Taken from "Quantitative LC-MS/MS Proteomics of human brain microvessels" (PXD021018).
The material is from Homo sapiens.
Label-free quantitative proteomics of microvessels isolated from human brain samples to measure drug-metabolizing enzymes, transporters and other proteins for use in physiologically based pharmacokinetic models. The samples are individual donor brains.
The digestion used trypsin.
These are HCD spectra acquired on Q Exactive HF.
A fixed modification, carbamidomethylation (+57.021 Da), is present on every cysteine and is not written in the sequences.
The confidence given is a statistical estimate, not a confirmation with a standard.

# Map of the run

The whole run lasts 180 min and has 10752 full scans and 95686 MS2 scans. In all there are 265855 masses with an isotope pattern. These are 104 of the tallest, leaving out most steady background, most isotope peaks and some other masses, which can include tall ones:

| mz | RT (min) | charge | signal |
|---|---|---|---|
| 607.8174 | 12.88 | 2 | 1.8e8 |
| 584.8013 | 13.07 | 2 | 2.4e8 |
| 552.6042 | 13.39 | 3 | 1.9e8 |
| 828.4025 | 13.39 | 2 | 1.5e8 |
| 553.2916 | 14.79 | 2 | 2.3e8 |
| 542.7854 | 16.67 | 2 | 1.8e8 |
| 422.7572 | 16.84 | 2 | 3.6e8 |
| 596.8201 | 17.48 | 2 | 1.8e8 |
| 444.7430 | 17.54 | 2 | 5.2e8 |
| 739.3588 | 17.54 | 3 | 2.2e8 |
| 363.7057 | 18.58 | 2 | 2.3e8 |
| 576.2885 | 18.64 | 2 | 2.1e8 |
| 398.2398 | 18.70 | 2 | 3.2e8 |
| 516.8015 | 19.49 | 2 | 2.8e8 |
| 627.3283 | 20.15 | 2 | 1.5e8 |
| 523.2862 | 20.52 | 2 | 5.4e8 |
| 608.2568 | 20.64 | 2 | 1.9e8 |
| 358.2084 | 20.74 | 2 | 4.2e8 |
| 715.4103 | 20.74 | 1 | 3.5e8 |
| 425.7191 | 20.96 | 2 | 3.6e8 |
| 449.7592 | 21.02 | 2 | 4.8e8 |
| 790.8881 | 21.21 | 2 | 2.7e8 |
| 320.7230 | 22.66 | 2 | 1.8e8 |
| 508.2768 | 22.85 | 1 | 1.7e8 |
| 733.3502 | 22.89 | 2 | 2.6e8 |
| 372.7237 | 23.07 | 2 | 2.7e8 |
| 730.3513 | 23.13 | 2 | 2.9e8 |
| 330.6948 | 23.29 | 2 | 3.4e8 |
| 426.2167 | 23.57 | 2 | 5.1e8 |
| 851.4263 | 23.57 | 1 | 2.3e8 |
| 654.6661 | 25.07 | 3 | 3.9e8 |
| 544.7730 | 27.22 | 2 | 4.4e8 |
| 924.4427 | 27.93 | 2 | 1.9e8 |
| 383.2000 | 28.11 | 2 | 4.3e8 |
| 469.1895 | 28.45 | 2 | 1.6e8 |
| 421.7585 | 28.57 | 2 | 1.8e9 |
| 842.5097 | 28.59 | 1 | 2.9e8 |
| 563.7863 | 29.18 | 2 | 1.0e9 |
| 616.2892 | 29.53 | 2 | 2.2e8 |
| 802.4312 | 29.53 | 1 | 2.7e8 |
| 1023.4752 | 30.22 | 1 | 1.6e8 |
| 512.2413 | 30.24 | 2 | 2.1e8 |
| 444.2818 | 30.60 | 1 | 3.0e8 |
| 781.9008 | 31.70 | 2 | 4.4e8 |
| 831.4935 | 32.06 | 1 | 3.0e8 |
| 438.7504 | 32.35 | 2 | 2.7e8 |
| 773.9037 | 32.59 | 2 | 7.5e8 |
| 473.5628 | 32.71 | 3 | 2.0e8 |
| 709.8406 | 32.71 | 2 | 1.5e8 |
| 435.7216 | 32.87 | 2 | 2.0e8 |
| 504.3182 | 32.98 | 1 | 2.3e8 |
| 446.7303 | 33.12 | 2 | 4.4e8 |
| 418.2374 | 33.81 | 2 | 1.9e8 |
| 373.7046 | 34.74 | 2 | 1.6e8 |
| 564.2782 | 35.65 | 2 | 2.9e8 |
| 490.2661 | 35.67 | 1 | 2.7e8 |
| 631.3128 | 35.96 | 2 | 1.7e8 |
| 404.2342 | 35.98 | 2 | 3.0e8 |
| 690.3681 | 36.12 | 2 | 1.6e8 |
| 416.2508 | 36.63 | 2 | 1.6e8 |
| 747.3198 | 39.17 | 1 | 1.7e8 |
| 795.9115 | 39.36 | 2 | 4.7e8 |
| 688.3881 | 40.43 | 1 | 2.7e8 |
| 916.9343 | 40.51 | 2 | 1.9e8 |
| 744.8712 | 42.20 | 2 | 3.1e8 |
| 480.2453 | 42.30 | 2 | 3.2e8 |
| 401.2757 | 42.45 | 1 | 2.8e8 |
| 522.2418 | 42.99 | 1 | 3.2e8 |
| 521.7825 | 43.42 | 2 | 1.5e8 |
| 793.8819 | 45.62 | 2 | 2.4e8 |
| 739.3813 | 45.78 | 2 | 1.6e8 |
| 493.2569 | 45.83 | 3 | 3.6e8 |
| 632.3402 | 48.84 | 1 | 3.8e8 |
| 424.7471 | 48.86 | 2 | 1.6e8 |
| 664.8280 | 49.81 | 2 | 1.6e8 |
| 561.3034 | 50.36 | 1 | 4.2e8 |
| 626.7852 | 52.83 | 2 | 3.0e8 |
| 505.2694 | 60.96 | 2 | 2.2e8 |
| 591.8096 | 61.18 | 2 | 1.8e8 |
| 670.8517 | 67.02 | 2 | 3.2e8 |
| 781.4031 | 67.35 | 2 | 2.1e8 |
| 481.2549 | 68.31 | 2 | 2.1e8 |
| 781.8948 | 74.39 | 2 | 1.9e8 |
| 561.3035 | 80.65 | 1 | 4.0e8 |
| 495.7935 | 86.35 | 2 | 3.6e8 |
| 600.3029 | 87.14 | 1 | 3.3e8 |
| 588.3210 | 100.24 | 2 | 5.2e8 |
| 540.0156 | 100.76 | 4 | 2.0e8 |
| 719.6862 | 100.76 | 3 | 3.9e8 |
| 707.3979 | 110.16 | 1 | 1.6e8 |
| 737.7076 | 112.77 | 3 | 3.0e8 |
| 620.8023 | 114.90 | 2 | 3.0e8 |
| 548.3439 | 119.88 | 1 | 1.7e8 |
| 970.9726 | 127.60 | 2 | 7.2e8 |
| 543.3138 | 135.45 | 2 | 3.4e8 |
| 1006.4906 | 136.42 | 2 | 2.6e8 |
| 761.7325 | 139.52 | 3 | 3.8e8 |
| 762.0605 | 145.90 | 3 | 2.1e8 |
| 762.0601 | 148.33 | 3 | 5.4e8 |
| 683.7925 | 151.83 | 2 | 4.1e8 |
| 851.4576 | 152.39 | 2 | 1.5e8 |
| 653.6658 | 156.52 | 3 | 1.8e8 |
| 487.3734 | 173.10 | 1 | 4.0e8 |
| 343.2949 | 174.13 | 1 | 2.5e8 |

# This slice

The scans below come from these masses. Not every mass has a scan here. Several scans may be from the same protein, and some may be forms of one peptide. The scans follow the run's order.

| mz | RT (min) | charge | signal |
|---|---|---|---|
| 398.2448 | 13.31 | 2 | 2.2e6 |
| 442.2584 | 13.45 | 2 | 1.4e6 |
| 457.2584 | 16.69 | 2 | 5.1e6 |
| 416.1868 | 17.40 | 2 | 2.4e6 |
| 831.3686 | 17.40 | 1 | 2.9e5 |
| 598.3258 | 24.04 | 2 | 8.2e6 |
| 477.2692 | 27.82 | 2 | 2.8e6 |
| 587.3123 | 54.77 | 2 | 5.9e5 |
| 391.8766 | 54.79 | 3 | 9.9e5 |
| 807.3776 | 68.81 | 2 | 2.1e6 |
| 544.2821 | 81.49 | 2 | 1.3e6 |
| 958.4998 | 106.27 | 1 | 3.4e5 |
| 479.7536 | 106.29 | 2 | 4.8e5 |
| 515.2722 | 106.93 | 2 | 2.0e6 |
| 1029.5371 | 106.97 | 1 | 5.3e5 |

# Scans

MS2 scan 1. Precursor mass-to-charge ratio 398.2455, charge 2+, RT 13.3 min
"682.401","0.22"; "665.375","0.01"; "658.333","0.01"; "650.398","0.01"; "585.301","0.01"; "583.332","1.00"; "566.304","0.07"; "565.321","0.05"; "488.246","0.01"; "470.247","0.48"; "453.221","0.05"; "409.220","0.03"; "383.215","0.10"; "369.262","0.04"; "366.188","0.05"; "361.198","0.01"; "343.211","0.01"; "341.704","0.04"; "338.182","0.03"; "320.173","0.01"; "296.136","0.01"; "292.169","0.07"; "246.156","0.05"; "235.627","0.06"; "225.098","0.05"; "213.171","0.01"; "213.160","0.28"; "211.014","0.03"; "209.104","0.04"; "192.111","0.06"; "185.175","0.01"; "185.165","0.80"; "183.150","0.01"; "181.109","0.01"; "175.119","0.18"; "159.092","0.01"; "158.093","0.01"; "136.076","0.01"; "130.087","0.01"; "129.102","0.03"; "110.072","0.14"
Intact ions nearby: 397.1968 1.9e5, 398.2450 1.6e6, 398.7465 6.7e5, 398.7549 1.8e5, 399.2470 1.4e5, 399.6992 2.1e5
Peak annotations:
| m/z | ion |
|---|---|
| 175.12 | y1 |
| 246.16 | y2 |
| 383.22 | y3 |
| 470.25 | y4 |
| 235.63 | y4++ |
| 583.33 | y5 |
| 292.17 | y5++ |
| 682.40 | y6 |
| 341.70 | y6++ |
| 213.16 | b2 |
| 158.09 | y1-NH3 |
| 366.19 | y3-NH3 |
| 453.22 | y4-NH3 |
| 565.32 | y5-H2O |
| 566.30 | y5-NH3 |
| 665.38 | y6-NH3 |
| 185.17 | a2 |
| 181.11 | HA-CO internal |
| 209.10 | HA internal |
| 225.10 | SH internal |
| 296.14 | SHA internal |
| 320.17 | ISH-H2O internal |
| 338.18 | ISH internal |
| 409.22 | ISHA internal |
| 110.07 | immonium H |
ID: IVISHAR, 99%
Source protein: von Willebrand factor A domain-containing protein 1 (VWA1, Q6PCB0)

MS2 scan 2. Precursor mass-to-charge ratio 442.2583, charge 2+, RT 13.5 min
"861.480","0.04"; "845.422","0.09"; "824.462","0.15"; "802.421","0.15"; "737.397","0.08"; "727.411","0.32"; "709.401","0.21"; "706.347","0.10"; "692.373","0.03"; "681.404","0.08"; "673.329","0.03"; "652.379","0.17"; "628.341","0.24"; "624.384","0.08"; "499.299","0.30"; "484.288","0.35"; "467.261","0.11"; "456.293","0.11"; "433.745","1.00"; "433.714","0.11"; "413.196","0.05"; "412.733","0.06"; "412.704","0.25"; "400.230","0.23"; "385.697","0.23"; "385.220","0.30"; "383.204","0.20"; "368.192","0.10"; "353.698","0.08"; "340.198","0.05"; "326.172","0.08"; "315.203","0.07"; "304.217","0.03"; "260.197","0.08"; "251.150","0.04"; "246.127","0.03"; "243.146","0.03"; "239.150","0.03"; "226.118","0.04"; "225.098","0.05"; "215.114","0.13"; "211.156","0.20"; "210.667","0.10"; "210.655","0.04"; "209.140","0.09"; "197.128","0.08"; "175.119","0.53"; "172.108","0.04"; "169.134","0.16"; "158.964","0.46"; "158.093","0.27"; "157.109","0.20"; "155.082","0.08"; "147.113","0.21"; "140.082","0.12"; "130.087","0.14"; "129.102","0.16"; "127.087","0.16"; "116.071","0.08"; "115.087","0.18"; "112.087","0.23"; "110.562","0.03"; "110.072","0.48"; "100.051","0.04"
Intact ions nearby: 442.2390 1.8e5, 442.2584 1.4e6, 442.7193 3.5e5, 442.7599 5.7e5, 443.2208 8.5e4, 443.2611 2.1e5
Peak annotations:
| m/z | ion |
|---|---|
| 175.12 | y1 |
| 400.23 | y4 |
| 499.30 | y5 |
| 628.34 | y6 |
| 727.41 | y7 |
| 385.22 | b3 |
| 484.29 | b4 |
| 652.38 | b6 |
| 709.40 | b7 |
| 157.11 | y1-H2O |
| 158.09 | y1-NH3 |
| 215.11 | y2-NH3 |
| 383.20 | y4-NH3 |
| 239.15 | b2-NH3 |
| 368.19 | b3-NH3 |
| 467.26 | b4-NH3 |
| 692.37 | b7-NH3 |
| 456.29 | a4 |
| 624.38 | a6 |
| 681.40 | a7 |
| 433.75 | precursor-NH3++ |
| 169.13 | VP-CO internal |
| 197.13 | VP internal |
| 226.12 | PAG internal |
| 326.17 | EVP internal |
| 112.09 | immonium R-NH3 |
ID: RVEVPAGR, 99%
Source protein: von Willebrand factor A domain-containing protein 1 (VWA1, Q6PCB0)

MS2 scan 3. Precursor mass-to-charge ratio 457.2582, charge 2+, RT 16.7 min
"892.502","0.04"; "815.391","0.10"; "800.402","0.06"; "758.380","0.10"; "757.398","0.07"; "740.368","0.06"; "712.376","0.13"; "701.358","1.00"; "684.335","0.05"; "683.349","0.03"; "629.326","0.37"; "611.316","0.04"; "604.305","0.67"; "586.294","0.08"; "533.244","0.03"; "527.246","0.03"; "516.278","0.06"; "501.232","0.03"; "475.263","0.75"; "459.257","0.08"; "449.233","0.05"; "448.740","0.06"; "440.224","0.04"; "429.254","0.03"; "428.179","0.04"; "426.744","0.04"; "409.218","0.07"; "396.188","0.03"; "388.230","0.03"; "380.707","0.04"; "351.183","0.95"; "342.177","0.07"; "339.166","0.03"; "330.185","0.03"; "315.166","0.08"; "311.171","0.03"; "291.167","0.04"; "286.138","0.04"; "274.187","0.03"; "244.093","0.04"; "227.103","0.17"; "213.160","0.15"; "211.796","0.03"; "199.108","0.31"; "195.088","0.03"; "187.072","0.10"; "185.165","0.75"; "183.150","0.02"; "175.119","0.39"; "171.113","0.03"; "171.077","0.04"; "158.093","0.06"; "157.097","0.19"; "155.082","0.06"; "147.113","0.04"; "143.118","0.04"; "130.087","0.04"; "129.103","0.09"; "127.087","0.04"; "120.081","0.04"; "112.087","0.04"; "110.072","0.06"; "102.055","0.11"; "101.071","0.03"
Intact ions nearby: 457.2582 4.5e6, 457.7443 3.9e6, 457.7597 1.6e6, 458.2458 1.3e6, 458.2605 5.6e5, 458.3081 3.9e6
Peak annotations:
| m/z | ion |
|---|---|
| 175.12 | y1 |
| 274.19 | y2 |
| 388.23 | y3 |
| 475.26 | y4 |
| 604.31 | y5 |
| 701.36 | y6 |
| 351.18 | y6++ |
| 213.16 | b2 |
| 158.09 | y1-NH3 |
| 586.29 | y5-H2O |
| 683.35 | y6-H2O |
| 684.34 | y6-NH3 |
| 342.18 | y6-H2O++ |
| 185.17 | a2 |
| 199.11 | PE-CO internal |
| 227.10 | PE internal |
| 428.18 | PESN internal |
| 527.25 | PESNV internal |
| 102.06 | immonium E |
| 112.09 | immonium R-NH3 |
ID: LVPESNVR, 99%
Source protein: von Willebrand factor A domain-containing protein 1 (VWA1, Q6PCB0)

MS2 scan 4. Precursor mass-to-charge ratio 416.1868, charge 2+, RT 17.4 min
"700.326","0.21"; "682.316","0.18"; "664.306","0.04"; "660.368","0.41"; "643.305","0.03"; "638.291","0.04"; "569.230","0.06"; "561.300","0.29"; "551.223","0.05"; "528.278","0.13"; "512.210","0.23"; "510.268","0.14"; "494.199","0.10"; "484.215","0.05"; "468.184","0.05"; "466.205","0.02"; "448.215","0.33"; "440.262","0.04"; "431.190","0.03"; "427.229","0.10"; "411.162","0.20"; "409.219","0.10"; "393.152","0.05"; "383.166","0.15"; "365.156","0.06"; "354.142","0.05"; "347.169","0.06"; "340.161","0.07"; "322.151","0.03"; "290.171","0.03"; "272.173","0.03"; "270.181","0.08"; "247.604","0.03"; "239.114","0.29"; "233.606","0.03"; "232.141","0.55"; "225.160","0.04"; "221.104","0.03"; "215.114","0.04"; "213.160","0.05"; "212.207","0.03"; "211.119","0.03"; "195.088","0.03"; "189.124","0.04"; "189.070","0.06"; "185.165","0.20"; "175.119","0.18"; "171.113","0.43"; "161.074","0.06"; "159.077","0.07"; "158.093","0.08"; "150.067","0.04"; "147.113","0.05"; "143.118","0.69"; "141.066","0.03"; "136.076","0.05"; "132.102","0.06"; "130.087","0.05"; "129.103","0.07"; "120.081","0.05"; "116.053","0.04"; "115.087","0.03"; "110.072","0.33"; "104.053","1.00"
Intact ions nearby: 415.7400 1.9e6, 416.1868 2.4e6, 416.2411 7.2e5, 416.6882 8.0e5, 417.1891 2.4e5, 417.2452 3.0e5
Peak annotations:
| m/z | ion |
|---|---|
| 132.10 | y1 |
| 189.12 | y2 |
| 290.17 | y3 |
| 427.23 | y4 |
| 528.28 | y5 |
| 643.31 | y6 |
| 700.33 | y7 |
| 189.07 | b2 |
| 171.11 | y2-H2O |
| 409.22 | y4-H2O |
| 510.27 | y5-H2O |
| 682.32 | y7-H2O |
| 161.07 | a2 |
| 322.15 | THT-H2O internal |
| 340.16 | THT internal |
| 354.14 | DTH internal |
| 411.16 | GDTH internal |
| 104.05 | immonium M |
| 110.07 | immonium H |
ID: MGDTHTGL, 99%
Source protein: von Willebrand factor A domain-containing protein 1 (VWA1, Q6PCB0)

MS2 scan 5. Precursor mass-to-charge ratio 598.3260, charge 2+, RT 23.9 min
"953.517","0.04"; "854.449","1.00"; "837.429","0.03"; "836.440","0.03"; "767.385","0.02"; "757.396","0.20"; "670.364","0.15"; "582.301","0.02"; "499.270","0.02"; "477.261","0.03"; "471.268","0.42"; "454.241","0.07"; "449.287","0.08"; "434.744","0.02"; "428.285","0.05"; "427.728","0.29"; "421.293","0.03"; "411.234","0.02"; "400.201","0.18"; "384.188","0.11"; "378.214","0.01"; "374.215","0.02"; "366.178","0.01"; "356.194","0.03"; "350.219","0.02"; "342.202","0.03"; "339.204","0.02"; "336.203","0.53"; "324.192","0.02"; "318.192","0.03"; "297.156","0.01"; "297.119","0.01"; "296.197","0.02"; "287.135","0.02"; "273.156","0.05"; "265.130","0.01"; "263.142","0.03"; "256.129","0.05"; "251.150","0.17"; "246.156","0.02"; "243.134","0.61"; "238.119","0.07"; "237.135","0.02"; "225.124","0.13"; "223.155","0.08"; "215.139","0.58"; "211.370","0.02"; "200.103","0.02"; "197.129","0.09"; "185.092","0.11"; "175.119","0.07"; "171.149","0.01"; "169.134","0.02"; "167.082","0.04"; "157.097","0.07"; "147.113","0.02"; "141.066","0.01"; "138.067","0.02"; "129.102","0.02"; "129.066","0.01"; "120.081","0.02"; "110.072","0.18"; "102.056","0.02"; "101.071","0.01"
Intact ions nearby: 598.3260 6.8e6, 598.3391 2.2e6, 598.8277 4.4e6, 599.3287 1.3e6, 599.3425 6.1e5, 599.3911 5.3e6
Peak annotations:
| m/z | ion |
|---|---|
| 175.12 | y1 |
| 246.16 | y2 |
| 374.22 | y4 |
| 471.27 | y5 |
| 670.36 | y7 |
| 757.40 | y8 |
| 854.45 | y9 |
| 427.73 | y9++ |
| 953.52 | y10 |
| 477.26 | y10++ |
| 243.13 | b2 |
| 342.20 | b3 |
| 454.24 | y5-NH3 |
| 582.30 | y6-NH3 |
| 836.44 | y9-H2O |
| 837.43 | y9-NH3 |
| 225.12 | b2-H2O |
| 324.19 | b3-H2O |
| 102.06 | a1 |
| 215.14 | a2 |
| 129.07 | GA internal |
| 157.10 | PS-CO internal |
| 167.08 | PS-H2O internal |
| 169.13 | VP-CO internal |
| 185.09 | PS internal |
| 197.13 | VP internal |
| 200.10 | AQ internal |
| 238.12 | PSA-H2O internal |
| 256.13 | PSA internal |
| 287.14 | SAQ internal |
| 297.16 | AQP internal |
| 384.19 | PSAQ internal |
| 101.07 | immonium Q |
ID: ELVPSAQPGAAR, 99%
Source protein: von Willebrand factor A domain-containing protein 1 (VWA1, Q6PCB0)

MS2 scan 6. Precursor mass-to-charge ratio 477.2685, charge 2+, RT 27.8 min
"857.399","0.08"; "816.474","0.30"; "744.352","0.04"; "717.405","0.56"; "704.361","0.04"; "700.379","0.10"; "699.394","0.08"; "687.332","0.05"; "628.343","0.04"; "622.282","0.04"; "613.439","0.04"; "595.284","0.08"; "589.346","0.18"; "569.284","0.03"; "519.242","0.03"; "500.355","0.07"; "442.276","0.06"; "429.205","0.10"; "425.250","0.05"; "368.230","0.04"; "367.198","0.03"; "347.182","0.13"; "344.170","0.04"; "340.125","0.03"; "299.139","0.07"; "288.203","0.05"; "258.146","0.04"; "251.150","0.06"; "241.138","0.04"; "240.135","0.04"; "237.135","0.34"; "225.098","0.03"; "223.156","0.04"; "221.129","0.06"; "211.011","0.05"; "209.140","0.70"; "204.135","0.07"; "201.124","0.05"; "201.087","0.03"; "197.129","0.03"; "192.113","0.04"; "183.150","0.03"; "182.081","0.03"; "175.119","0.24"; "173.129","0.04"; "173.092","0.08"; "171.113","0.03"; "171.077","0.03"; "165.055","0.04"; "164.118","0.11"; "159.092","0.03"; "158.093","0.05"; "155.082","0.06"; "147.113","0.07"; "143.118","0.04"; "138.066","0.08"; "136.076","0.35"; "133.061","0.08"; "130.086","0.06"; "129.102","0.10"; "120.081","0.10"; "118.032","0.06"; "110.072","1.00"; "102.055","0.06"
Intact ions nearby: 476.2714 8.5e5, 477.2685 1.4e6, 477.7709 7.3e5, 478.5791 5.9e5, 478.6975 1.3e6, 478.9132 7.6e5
Peak annotations:
| m/z | ion |
|---|---|
| 175.12 | y1 |
| 288.20 | y2 |
| 442.28 | y4 |
| 589.35 | y5 |
| 717.41 | y6 |
| 816.47 | y7 |
| 237.14 | b2 |
| 569.28 | b5 |
| 158.09 | y1-NH3 |
| 368.23 | y3-NH3 |
| 425.25 | y4-NH3 |
| 700.38 | y6-NH3 |
| 347.18 | b3-H2O |
| 209.14 | a2 |
| 155.08 | GP internal |
| 110.07 | immonium H |
| 120.08 | immonium F |
ID: HVQFGPLR, 99%
Source protein: von Willebrand factor A domain-containing protein 1 (VWA1, Q6PCB0)

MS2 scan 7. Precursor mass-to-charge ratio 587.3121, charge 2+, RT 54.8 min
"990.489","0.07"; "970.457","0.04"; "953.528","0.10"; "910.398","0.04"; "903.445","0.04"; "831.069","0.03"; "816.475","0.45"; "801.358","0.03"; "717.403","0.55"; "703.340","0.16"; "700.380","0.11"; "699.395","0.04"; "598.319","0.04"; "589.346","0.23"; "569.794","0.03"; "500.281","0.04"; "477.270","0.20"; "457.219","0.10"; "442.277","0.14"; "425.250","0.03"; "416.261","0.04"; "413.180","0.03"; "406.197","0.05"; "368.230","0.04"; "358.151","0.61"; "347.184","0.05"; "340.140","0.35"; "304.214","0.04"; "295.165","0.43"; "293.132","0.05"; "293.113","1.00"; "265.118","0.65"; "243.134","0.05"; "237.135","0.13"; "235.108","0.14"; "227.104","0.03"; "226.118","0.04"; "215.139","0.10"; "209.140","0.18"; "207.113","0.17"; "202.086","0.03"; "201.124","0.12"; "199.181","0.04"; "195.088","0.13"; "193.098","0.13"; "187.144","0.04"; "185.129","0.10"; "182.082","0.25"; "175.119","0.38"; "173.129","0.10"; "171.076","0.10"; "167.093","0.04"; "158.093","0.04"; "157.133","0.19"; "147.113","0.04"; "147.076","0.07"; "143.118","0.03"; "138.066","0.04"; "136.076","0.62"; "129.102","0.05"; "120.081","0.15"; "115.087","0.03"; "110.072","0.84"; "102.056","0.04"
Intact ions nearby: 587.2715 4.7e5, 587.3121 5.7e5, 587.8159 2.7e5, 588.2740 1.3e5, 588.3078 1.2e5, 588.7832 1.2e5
Compared with scan 6, this peptide measures about 220.09 Da heavier. Recurring here: scan 6's y1, y4, y5, y6 and y7. Shifted by that mass: scan 6's b2 to 457.22 (b4 here).
Peak annotations:
| m/z | ion |
|---|---|
| 175.12 | y1 |
| 442.28 | y4 |
| 589.35 | y5 |
| 717.40 | y6 |
| 816.48 | y7 |
| 953.53 | y8 |
| 477.27 | y8++ |
| 358.15 | b3 |
| 457.22 | b4 |
| 158.09 | y1-NH3 |
| 368.23 | y3-NH3 |
| 425.25 | y4-NH3 |
| 700.38 | y6-NH3 |
| 340.14 | b3-H2O |
| 193.10 | a2 |
| 209.14 | HV-CO internal |
| 237.14 | HV internal |
| 110.07 | immonium H |
| 120.08 | immonium F |
| 136.08 | immonium Y |
ID: GYHVQFGPLR, 99%
Source protein: von Willebrand factor A domain-containing protein 1 (VWA1, Q6PCB0)

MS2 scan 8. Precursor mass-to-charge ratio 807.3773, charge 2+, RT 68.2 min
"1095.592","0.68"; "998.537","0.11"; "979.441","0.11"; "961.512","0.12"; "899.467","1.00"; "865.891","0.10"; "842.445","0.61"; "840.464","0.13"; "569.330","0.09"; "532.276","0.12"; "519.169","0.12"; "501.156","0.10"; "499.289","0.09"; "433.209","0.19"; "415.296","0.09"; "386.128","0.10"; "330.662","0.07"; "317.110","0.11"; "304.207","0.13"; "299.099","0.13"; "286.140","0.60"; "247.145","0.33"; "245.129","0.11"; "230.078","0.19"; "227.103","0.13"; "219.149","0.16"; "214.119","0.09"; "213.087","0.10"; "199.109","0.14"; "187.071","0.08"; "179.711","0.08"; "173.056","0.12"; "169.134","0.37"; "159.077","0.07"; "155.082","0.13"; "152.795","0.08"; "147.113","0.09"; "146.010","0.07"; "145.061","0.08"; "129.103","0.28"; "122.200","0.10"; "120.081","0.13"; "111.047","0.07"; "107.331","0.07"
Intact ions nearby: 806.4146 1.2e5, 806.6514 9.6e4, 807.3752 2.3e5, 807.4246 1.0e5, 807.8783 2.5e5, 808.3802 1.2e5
Peak annotations:
| m/z | ion |
|---|---|
| 147.11 | y1 |
| 842.45 | y7 |
| 899.47 | y8 |
| 998.54 | y9 |
| 1095.59 | y10 |
| 173.06 | b2 |
| 230.08 | b3 |
| 317.11 | b4 |
| 519.17 | b6 |
| 129.10 | y1-H2O |
| 499.29 | y4-H2O |
| 299.10 | b4-H2O |
| 386.13 | b5-H2O |
| 501.16 | b6-H2O |
| 145.06 | a2 |
| 155.08 | GP internal |
| 213.09 | DP internal |
ID: DGGSSDPVGPPMQELK, 99%
Source protein: von Willebrand factor A domain-containing protein 1 (VWA1, Q6PCB0)

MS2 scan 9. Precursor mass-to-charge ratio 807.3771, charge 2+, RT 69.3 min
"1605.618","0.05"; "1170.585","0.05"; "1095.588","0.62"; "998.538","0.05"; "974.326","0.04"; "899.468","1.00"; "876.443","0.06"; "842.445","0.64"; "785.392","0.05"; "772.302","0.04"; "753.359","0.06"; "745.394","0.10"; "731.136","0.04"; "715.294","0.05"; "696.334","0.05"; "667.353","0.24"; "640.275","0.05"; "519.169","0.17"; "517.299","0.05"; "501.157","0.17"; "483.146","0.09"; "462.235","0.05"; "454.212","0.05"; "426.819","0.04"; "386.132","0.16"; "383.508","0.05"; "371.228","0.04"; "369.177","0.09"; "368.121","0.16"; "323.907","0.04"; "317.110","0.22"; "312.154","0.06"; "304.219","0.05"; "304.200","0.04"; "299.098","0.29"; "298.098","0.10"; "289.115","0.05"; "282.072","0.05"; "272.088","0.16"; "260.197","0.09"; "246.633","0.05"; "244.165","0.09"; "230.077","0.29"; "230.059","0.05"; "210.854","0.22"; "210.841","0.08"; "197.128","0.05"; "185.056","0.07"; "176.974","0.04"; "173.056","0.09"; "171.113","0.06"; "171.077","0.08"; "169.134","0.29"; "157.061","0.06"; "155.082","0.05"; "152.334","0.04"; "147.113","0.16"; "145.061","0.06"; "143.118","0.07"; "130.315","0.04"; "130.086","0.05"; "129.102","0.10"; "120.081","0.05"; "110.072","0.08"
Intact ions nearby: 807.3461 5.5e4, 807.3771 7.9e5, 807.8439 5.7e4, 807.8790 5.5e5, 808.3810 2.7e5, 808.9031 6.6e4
Same precursor as scan 8. Shared peaks include that scan's b3, b4, b6, y1, y7, y8, y9 and y10.
Peak annotations:
| m/z | ion |
|---|---|
| 147.11 | y1 |
| 260.20 | y2 |
| 517.30 | y4 |
| 745.39 | y6 |
| 842.45 | y7 |
| 899.47 | y8 |
| 998.54 | y9 |
| 1095.59 | y10 |
| 173.06 | b2 |
| 230.08 | b3 |
| 317.11 | b4 |
| 519.17 | b6 |
| 715.29 | b8 |
| 129.10 | y1-H2O |
| 130.09 | y1-NH3 |
| 371.23 | y3-H2O |
| 299.10 | b4-H2O |
| 386.13 | b5-H2O |
| 501.16 | b6-H2O |
| 145.06 | a2 |
| 289.12 | a4 |
| 155.08 | GP internal |
| 169.13 | PV-CO internal |
| 197.13 | PV internal |
| 312.15 | DPV internal |
| 369.18 | DPVG internal |
| 454.21 | PPMQ internal |
ID: DGGSSDPVGPPMQELK, 99%
Source protein: von Willebrand factor A domain-containing protein 1 (VWA1, Q6PCB0)

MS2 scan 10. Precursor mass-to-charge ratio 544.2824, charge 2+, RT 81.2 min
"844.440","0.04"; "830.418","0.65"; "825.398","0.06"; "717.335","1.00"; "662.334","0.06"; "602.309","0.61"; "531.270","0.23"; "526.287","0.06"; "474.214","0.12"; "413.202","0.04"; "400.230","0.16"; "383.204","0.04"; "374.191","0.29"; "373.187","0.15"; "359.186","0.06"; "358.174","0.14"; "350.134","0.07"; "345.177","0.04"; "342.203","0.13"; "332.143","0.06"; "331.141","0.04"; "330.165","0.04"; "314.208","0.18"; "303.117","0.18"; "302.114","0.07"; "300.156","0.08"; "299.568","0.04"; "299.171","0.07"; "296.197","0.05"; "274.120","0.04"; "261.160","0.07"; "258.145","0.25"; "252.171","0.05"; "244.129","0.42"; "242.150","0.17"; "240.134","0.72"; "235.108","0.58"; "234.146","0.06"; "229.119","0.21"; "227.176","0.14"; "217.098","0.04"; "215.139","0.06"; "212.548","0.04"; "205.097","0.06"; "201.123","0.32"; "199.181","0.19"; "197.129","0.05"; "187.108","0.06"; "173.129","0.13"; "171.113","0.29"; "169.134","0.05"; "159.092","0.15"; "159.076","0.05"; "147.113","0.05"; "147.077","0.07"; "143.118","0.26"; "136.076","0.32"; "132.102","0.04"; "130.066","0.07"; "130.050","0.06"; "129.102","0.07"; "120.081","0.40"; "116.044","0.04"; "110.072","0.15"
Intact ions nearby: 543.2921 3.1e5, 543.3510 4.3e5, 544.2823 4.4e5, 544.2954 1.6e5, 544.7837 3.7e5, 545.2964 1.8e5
Peak annotations:
| m/z | ion |
|---|---|
| 147.08 | y1 |
| 244.13 | y2 |
| 400.23 | y3 |
| 531.27 | y4 |
| 602.31 | y5 |
| 717.34 | y6 |
| 830.42 | y7 |
| 258.15 | b3 |
| 844.44 | b8 |
| 130.05 | y1-NH3 |
| 383.20 | y3-NH3 |
| 240.13 | b3-H2O |
| 173.13 | SI-CO internal |
| 199.18 | IL-CO internal |
| 201.12 | SI internal |
| 227.18 | IL internal |
| 229.12 | LD internal |
| 296.20 | SIL-H2O internal |
| 300.16 | LDA internal |
| 314.21 | SIL internal |
| 342.20 | ILD internal |
| 359.19 | AMR internal |
| 474.21 | DAMR internal |
ID: GSILDAMRPQ, 99%
Source protein: von Willebrand factor A domain-containing protein 1 (VWA1, Q6PCB0)

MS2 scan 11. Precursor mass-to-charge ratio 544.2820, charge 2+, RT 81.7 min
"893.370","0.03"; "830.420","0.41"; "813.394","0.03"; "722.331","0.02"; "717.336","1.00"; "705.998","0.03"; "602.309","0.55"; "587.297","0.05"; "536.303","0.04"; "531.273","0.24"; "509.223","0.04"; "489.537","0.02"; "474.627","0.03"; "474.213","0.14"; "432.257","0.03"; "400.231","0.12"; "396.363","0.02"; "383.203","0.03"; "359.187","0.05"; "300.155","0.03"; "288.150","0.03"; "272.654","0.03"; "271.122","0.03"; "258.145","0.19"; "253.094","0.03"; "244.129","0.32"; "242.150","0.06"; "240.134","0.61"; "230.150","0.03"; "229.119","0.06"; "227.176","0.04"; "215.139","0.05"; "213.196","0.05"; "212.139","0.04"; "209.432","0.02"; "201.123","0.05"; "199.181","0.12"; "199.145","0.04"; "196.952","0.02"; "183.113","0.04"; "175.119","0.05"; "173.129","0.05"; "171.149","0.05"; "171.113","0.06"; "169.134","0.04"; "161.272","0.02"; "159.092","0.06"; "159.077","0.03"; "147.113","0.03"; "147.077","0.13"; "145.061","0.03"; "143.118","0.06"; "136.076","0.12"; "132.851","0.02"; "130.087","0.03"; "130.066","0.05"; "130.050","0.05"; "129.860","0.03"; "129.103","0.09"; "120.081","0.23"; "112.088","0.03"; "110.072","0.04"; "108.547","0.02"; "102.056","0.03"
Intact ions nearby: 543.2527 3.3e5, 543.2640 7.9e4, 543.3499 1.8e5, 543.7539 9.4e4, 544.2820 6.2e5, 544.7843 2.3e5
The same precursor as scan 10. The peaks in common include that scan's b3, y1, y2, y3, y4, y5, y6 and y7.
Peak annotations:
| m/z | ion |
|---|---|
| 147.08 | y1 |
| 244.13 | y2 |
| 400.23 | y3 |
| 531.27 | y4 |
| 602.31 | y5 |
| 717.34 | y6 |
| 830.42 | y7 |
| 145.06 | b2 |
| 258.15 | b3 |
| 130.05 | y1-NH3 |
| 383.20 | y3-NH3 |
| 813.39 | y7-NH3 |
| 240.13 | b3-H2O |
| 230.15 | a3 |
| 173.13 | SI-CO internal |
| 183.11 | SI-H2O internal |
| 199.18 | IL-CO internal |
| 201.12 | SI internal |
| 227.18 | IL internal |
| 229.12 | LD internal |
| 288.15 | MR internal |
| 300.16 | LDA internal |
| 359.19 | AMR internal |
| 474.21 | DAMR internal |
| 112.09 | immonium R-NH3 |
ID: GSILDAMRPQ, 99%
Source protein: von Willebrand factor A domain-containing protein 1 (VWA1, Q6PCB0)

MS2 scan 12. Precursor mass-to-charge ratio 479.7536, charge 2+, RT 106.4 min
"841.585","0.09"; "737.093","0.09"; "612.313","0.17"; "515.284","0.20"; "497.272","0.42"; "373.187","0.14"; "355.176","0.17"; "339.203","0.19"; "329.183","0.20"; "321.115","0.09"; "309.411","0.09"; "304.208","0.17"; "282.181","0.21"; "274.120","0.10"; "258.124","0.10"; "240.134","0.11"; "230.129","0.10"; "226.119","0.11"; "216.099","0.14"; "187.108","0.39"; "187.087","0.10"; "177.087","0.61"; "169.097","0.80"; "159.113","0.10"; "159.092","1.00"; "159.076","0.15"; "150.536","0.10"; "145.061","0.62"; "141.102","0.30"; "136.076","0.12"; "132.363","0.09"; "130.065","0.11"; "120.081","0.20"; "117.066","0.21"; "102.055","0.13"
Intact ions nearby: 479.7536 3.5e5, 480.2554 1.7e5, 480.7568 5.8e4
Peak annotations:
| m/z | ion |
|---|---|
| 177.09 | y2 |
| 515.28 | y6 |
| 187.11 | b2 |
| 373.19 | b3 |
| 612.31 | b6 |
| 159.08 | y2-H2O |
| 216.10 | y3-H2O |
| 329.18 | y4-H2O |
| 497.27 | y6-H2O |
| 169.10 | b2-H2O |
| 355.18 | b3-H2O |
| 159.11 | a2 |
| 117.07 | GS-CO internal |
| 145.06 | GS internal |
| 230.13 | WA-CO internal |
| 240.13 | APA internal |
| 258.12 | WA internal |
| 274.12 | SW internal |
| 282.18 | PAL internal |
| 339.20 | PALG internal |
| 159.09 | immonium W |
ID: VSWAPALGSA, 99%
Source protein: von Willebrand factor A domain-containing protein 1 (VWA1, Q6PCB0)

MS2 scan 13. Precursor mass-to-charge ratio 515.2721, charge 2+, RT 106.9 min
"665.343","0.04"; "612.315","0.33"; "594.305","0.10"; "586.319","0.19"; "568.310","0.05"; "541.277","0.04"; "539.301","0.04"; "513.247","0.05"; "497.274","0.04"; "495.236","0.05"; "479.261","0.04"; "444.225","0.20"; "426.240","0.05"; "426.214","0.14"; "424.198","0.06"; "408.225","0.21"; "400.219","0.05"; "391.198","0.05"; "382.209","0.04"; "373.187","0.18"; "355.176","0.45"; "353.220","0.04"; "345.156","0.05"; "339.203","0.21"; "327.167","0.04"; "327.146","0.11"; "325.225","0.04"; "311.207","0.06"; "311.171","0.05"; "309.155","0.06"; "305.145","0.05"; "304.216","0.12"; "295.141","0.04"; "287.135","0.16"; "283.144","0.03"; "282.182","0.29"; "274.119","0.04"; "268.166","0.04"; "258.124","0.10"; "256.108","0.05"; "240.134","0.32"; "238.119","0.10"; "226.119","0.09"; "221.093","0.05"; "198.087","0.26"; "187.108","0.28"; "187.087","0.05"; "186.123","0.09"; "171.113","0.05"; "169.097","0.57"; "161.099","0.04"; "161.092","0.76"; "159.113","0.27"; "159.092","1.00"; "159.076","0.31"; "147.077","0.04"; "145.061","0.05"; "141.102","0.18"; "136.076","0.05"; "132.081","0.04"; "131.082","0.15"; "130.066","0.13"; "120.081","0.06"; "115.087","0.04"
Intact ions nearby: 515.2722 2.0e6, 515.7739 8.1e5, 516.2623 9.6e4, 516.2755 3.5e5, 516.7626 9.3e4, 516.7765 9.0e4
Compared with scan 12, the neutral mass is about 71.04 Da heavier. The peaks in common include that scan's b2, b3 and b6. Moved by the same mass: scan 12's y6 to 586.32 (y7 here).
Peak annotations:
| m/z | ion |
|---|---|
| 161.09 | y2 |
| 305.15 | y4 |
| 586.32 | y7 |
| 187.11 | b2 |
| 373.19 | b3 |
| 444.23 | b4 |
| 541.28 | b5 |
| 612.32 | b6 |
| 287.14 | y4-H2O |
| 400.22 | y5-H2O |
| 568.31 | y7-H2O |
| 169.10 | b2-H2O |
| 355.18 | b3-H2O |
| 426.21 | b4-H2O |
| 594.31 | b6-H2O |
| 159.11 | a2 |
| 131.08 | SA-CO internal |
| 145.06 | GS internal |
| 159.08 | SA internal |
| 171.11 | LG internal |
| 240.13 | APA internal |
| 256.11 | SW-H2O internal |
| 258.12 | WA internal |
| 274.12 | SW internal |
| 282.18 | PAL internal |
| 327.15 | SWA-H2O internal |
| 339.20 | PALG internal |
| 345.16 | SWA internal |
| 353.22 | APAL internal |
| 497.27 | PALGSA internal |
| 159.09 | immonium W |
ID: VSWAPALGSAA, 99%
Source protein: von Willebrand factor A domain-containing protein 1 (VWA1, Q6PCB0)

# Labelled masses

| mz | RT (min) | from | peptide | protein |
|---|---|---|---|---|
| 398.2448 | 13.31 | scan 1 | IVISHAR | VWA1 |
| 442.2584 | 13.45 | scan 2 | RVEVPAGR | VWA1 |
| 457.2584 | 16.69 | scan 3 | LVPESNVR | VWA1 |
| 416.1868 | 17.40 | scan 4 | MGDTHTGL | VWA1 |
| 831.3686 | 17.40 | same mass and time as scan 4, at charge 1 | MGDTHTGL | VWA1 |
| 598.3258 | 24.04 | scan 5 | ELVPSAQPGAAR | VWA1 |
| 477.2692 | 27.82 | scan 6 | HVQFGPLR | VWA1 |
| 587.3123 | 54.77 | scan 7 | GYHVQFGPLR | VWA1 |
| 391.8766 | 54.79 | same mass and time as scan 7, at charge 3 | GYHVQFGPLR | VWA1 |
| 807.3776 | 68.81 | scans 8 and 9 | DGGSSDPVGPPMQELK | VWA1 |
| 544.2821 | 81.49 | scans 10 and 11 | GSILDAMRPQ | VWA1 |
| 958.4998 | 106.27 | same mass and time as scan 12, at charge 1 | VSWAPALGSA | VWA1 |
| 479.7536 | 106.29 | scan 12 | VSWAPALGSA | VWA1 |
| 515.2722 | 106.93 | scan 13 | VSWAPALGSAA | VWA1 |
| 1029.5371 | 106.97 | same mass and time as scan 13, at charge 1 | VSWAPALGSAA | VWA1 |

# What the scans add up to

- Scans 1, 2, 3, 4, 5, 6, 7, 8, 9, 10, 11, 12 and 13: 11 peptides of von Willebrand factor A domain-containing protein 1 (VWA1, Q6PCB0). These scans cover residues 108-115, 144-159, 207-216, 246-257, 283-290, 338-344, 350-360, 363-372 and 378-385 of its 445 residues.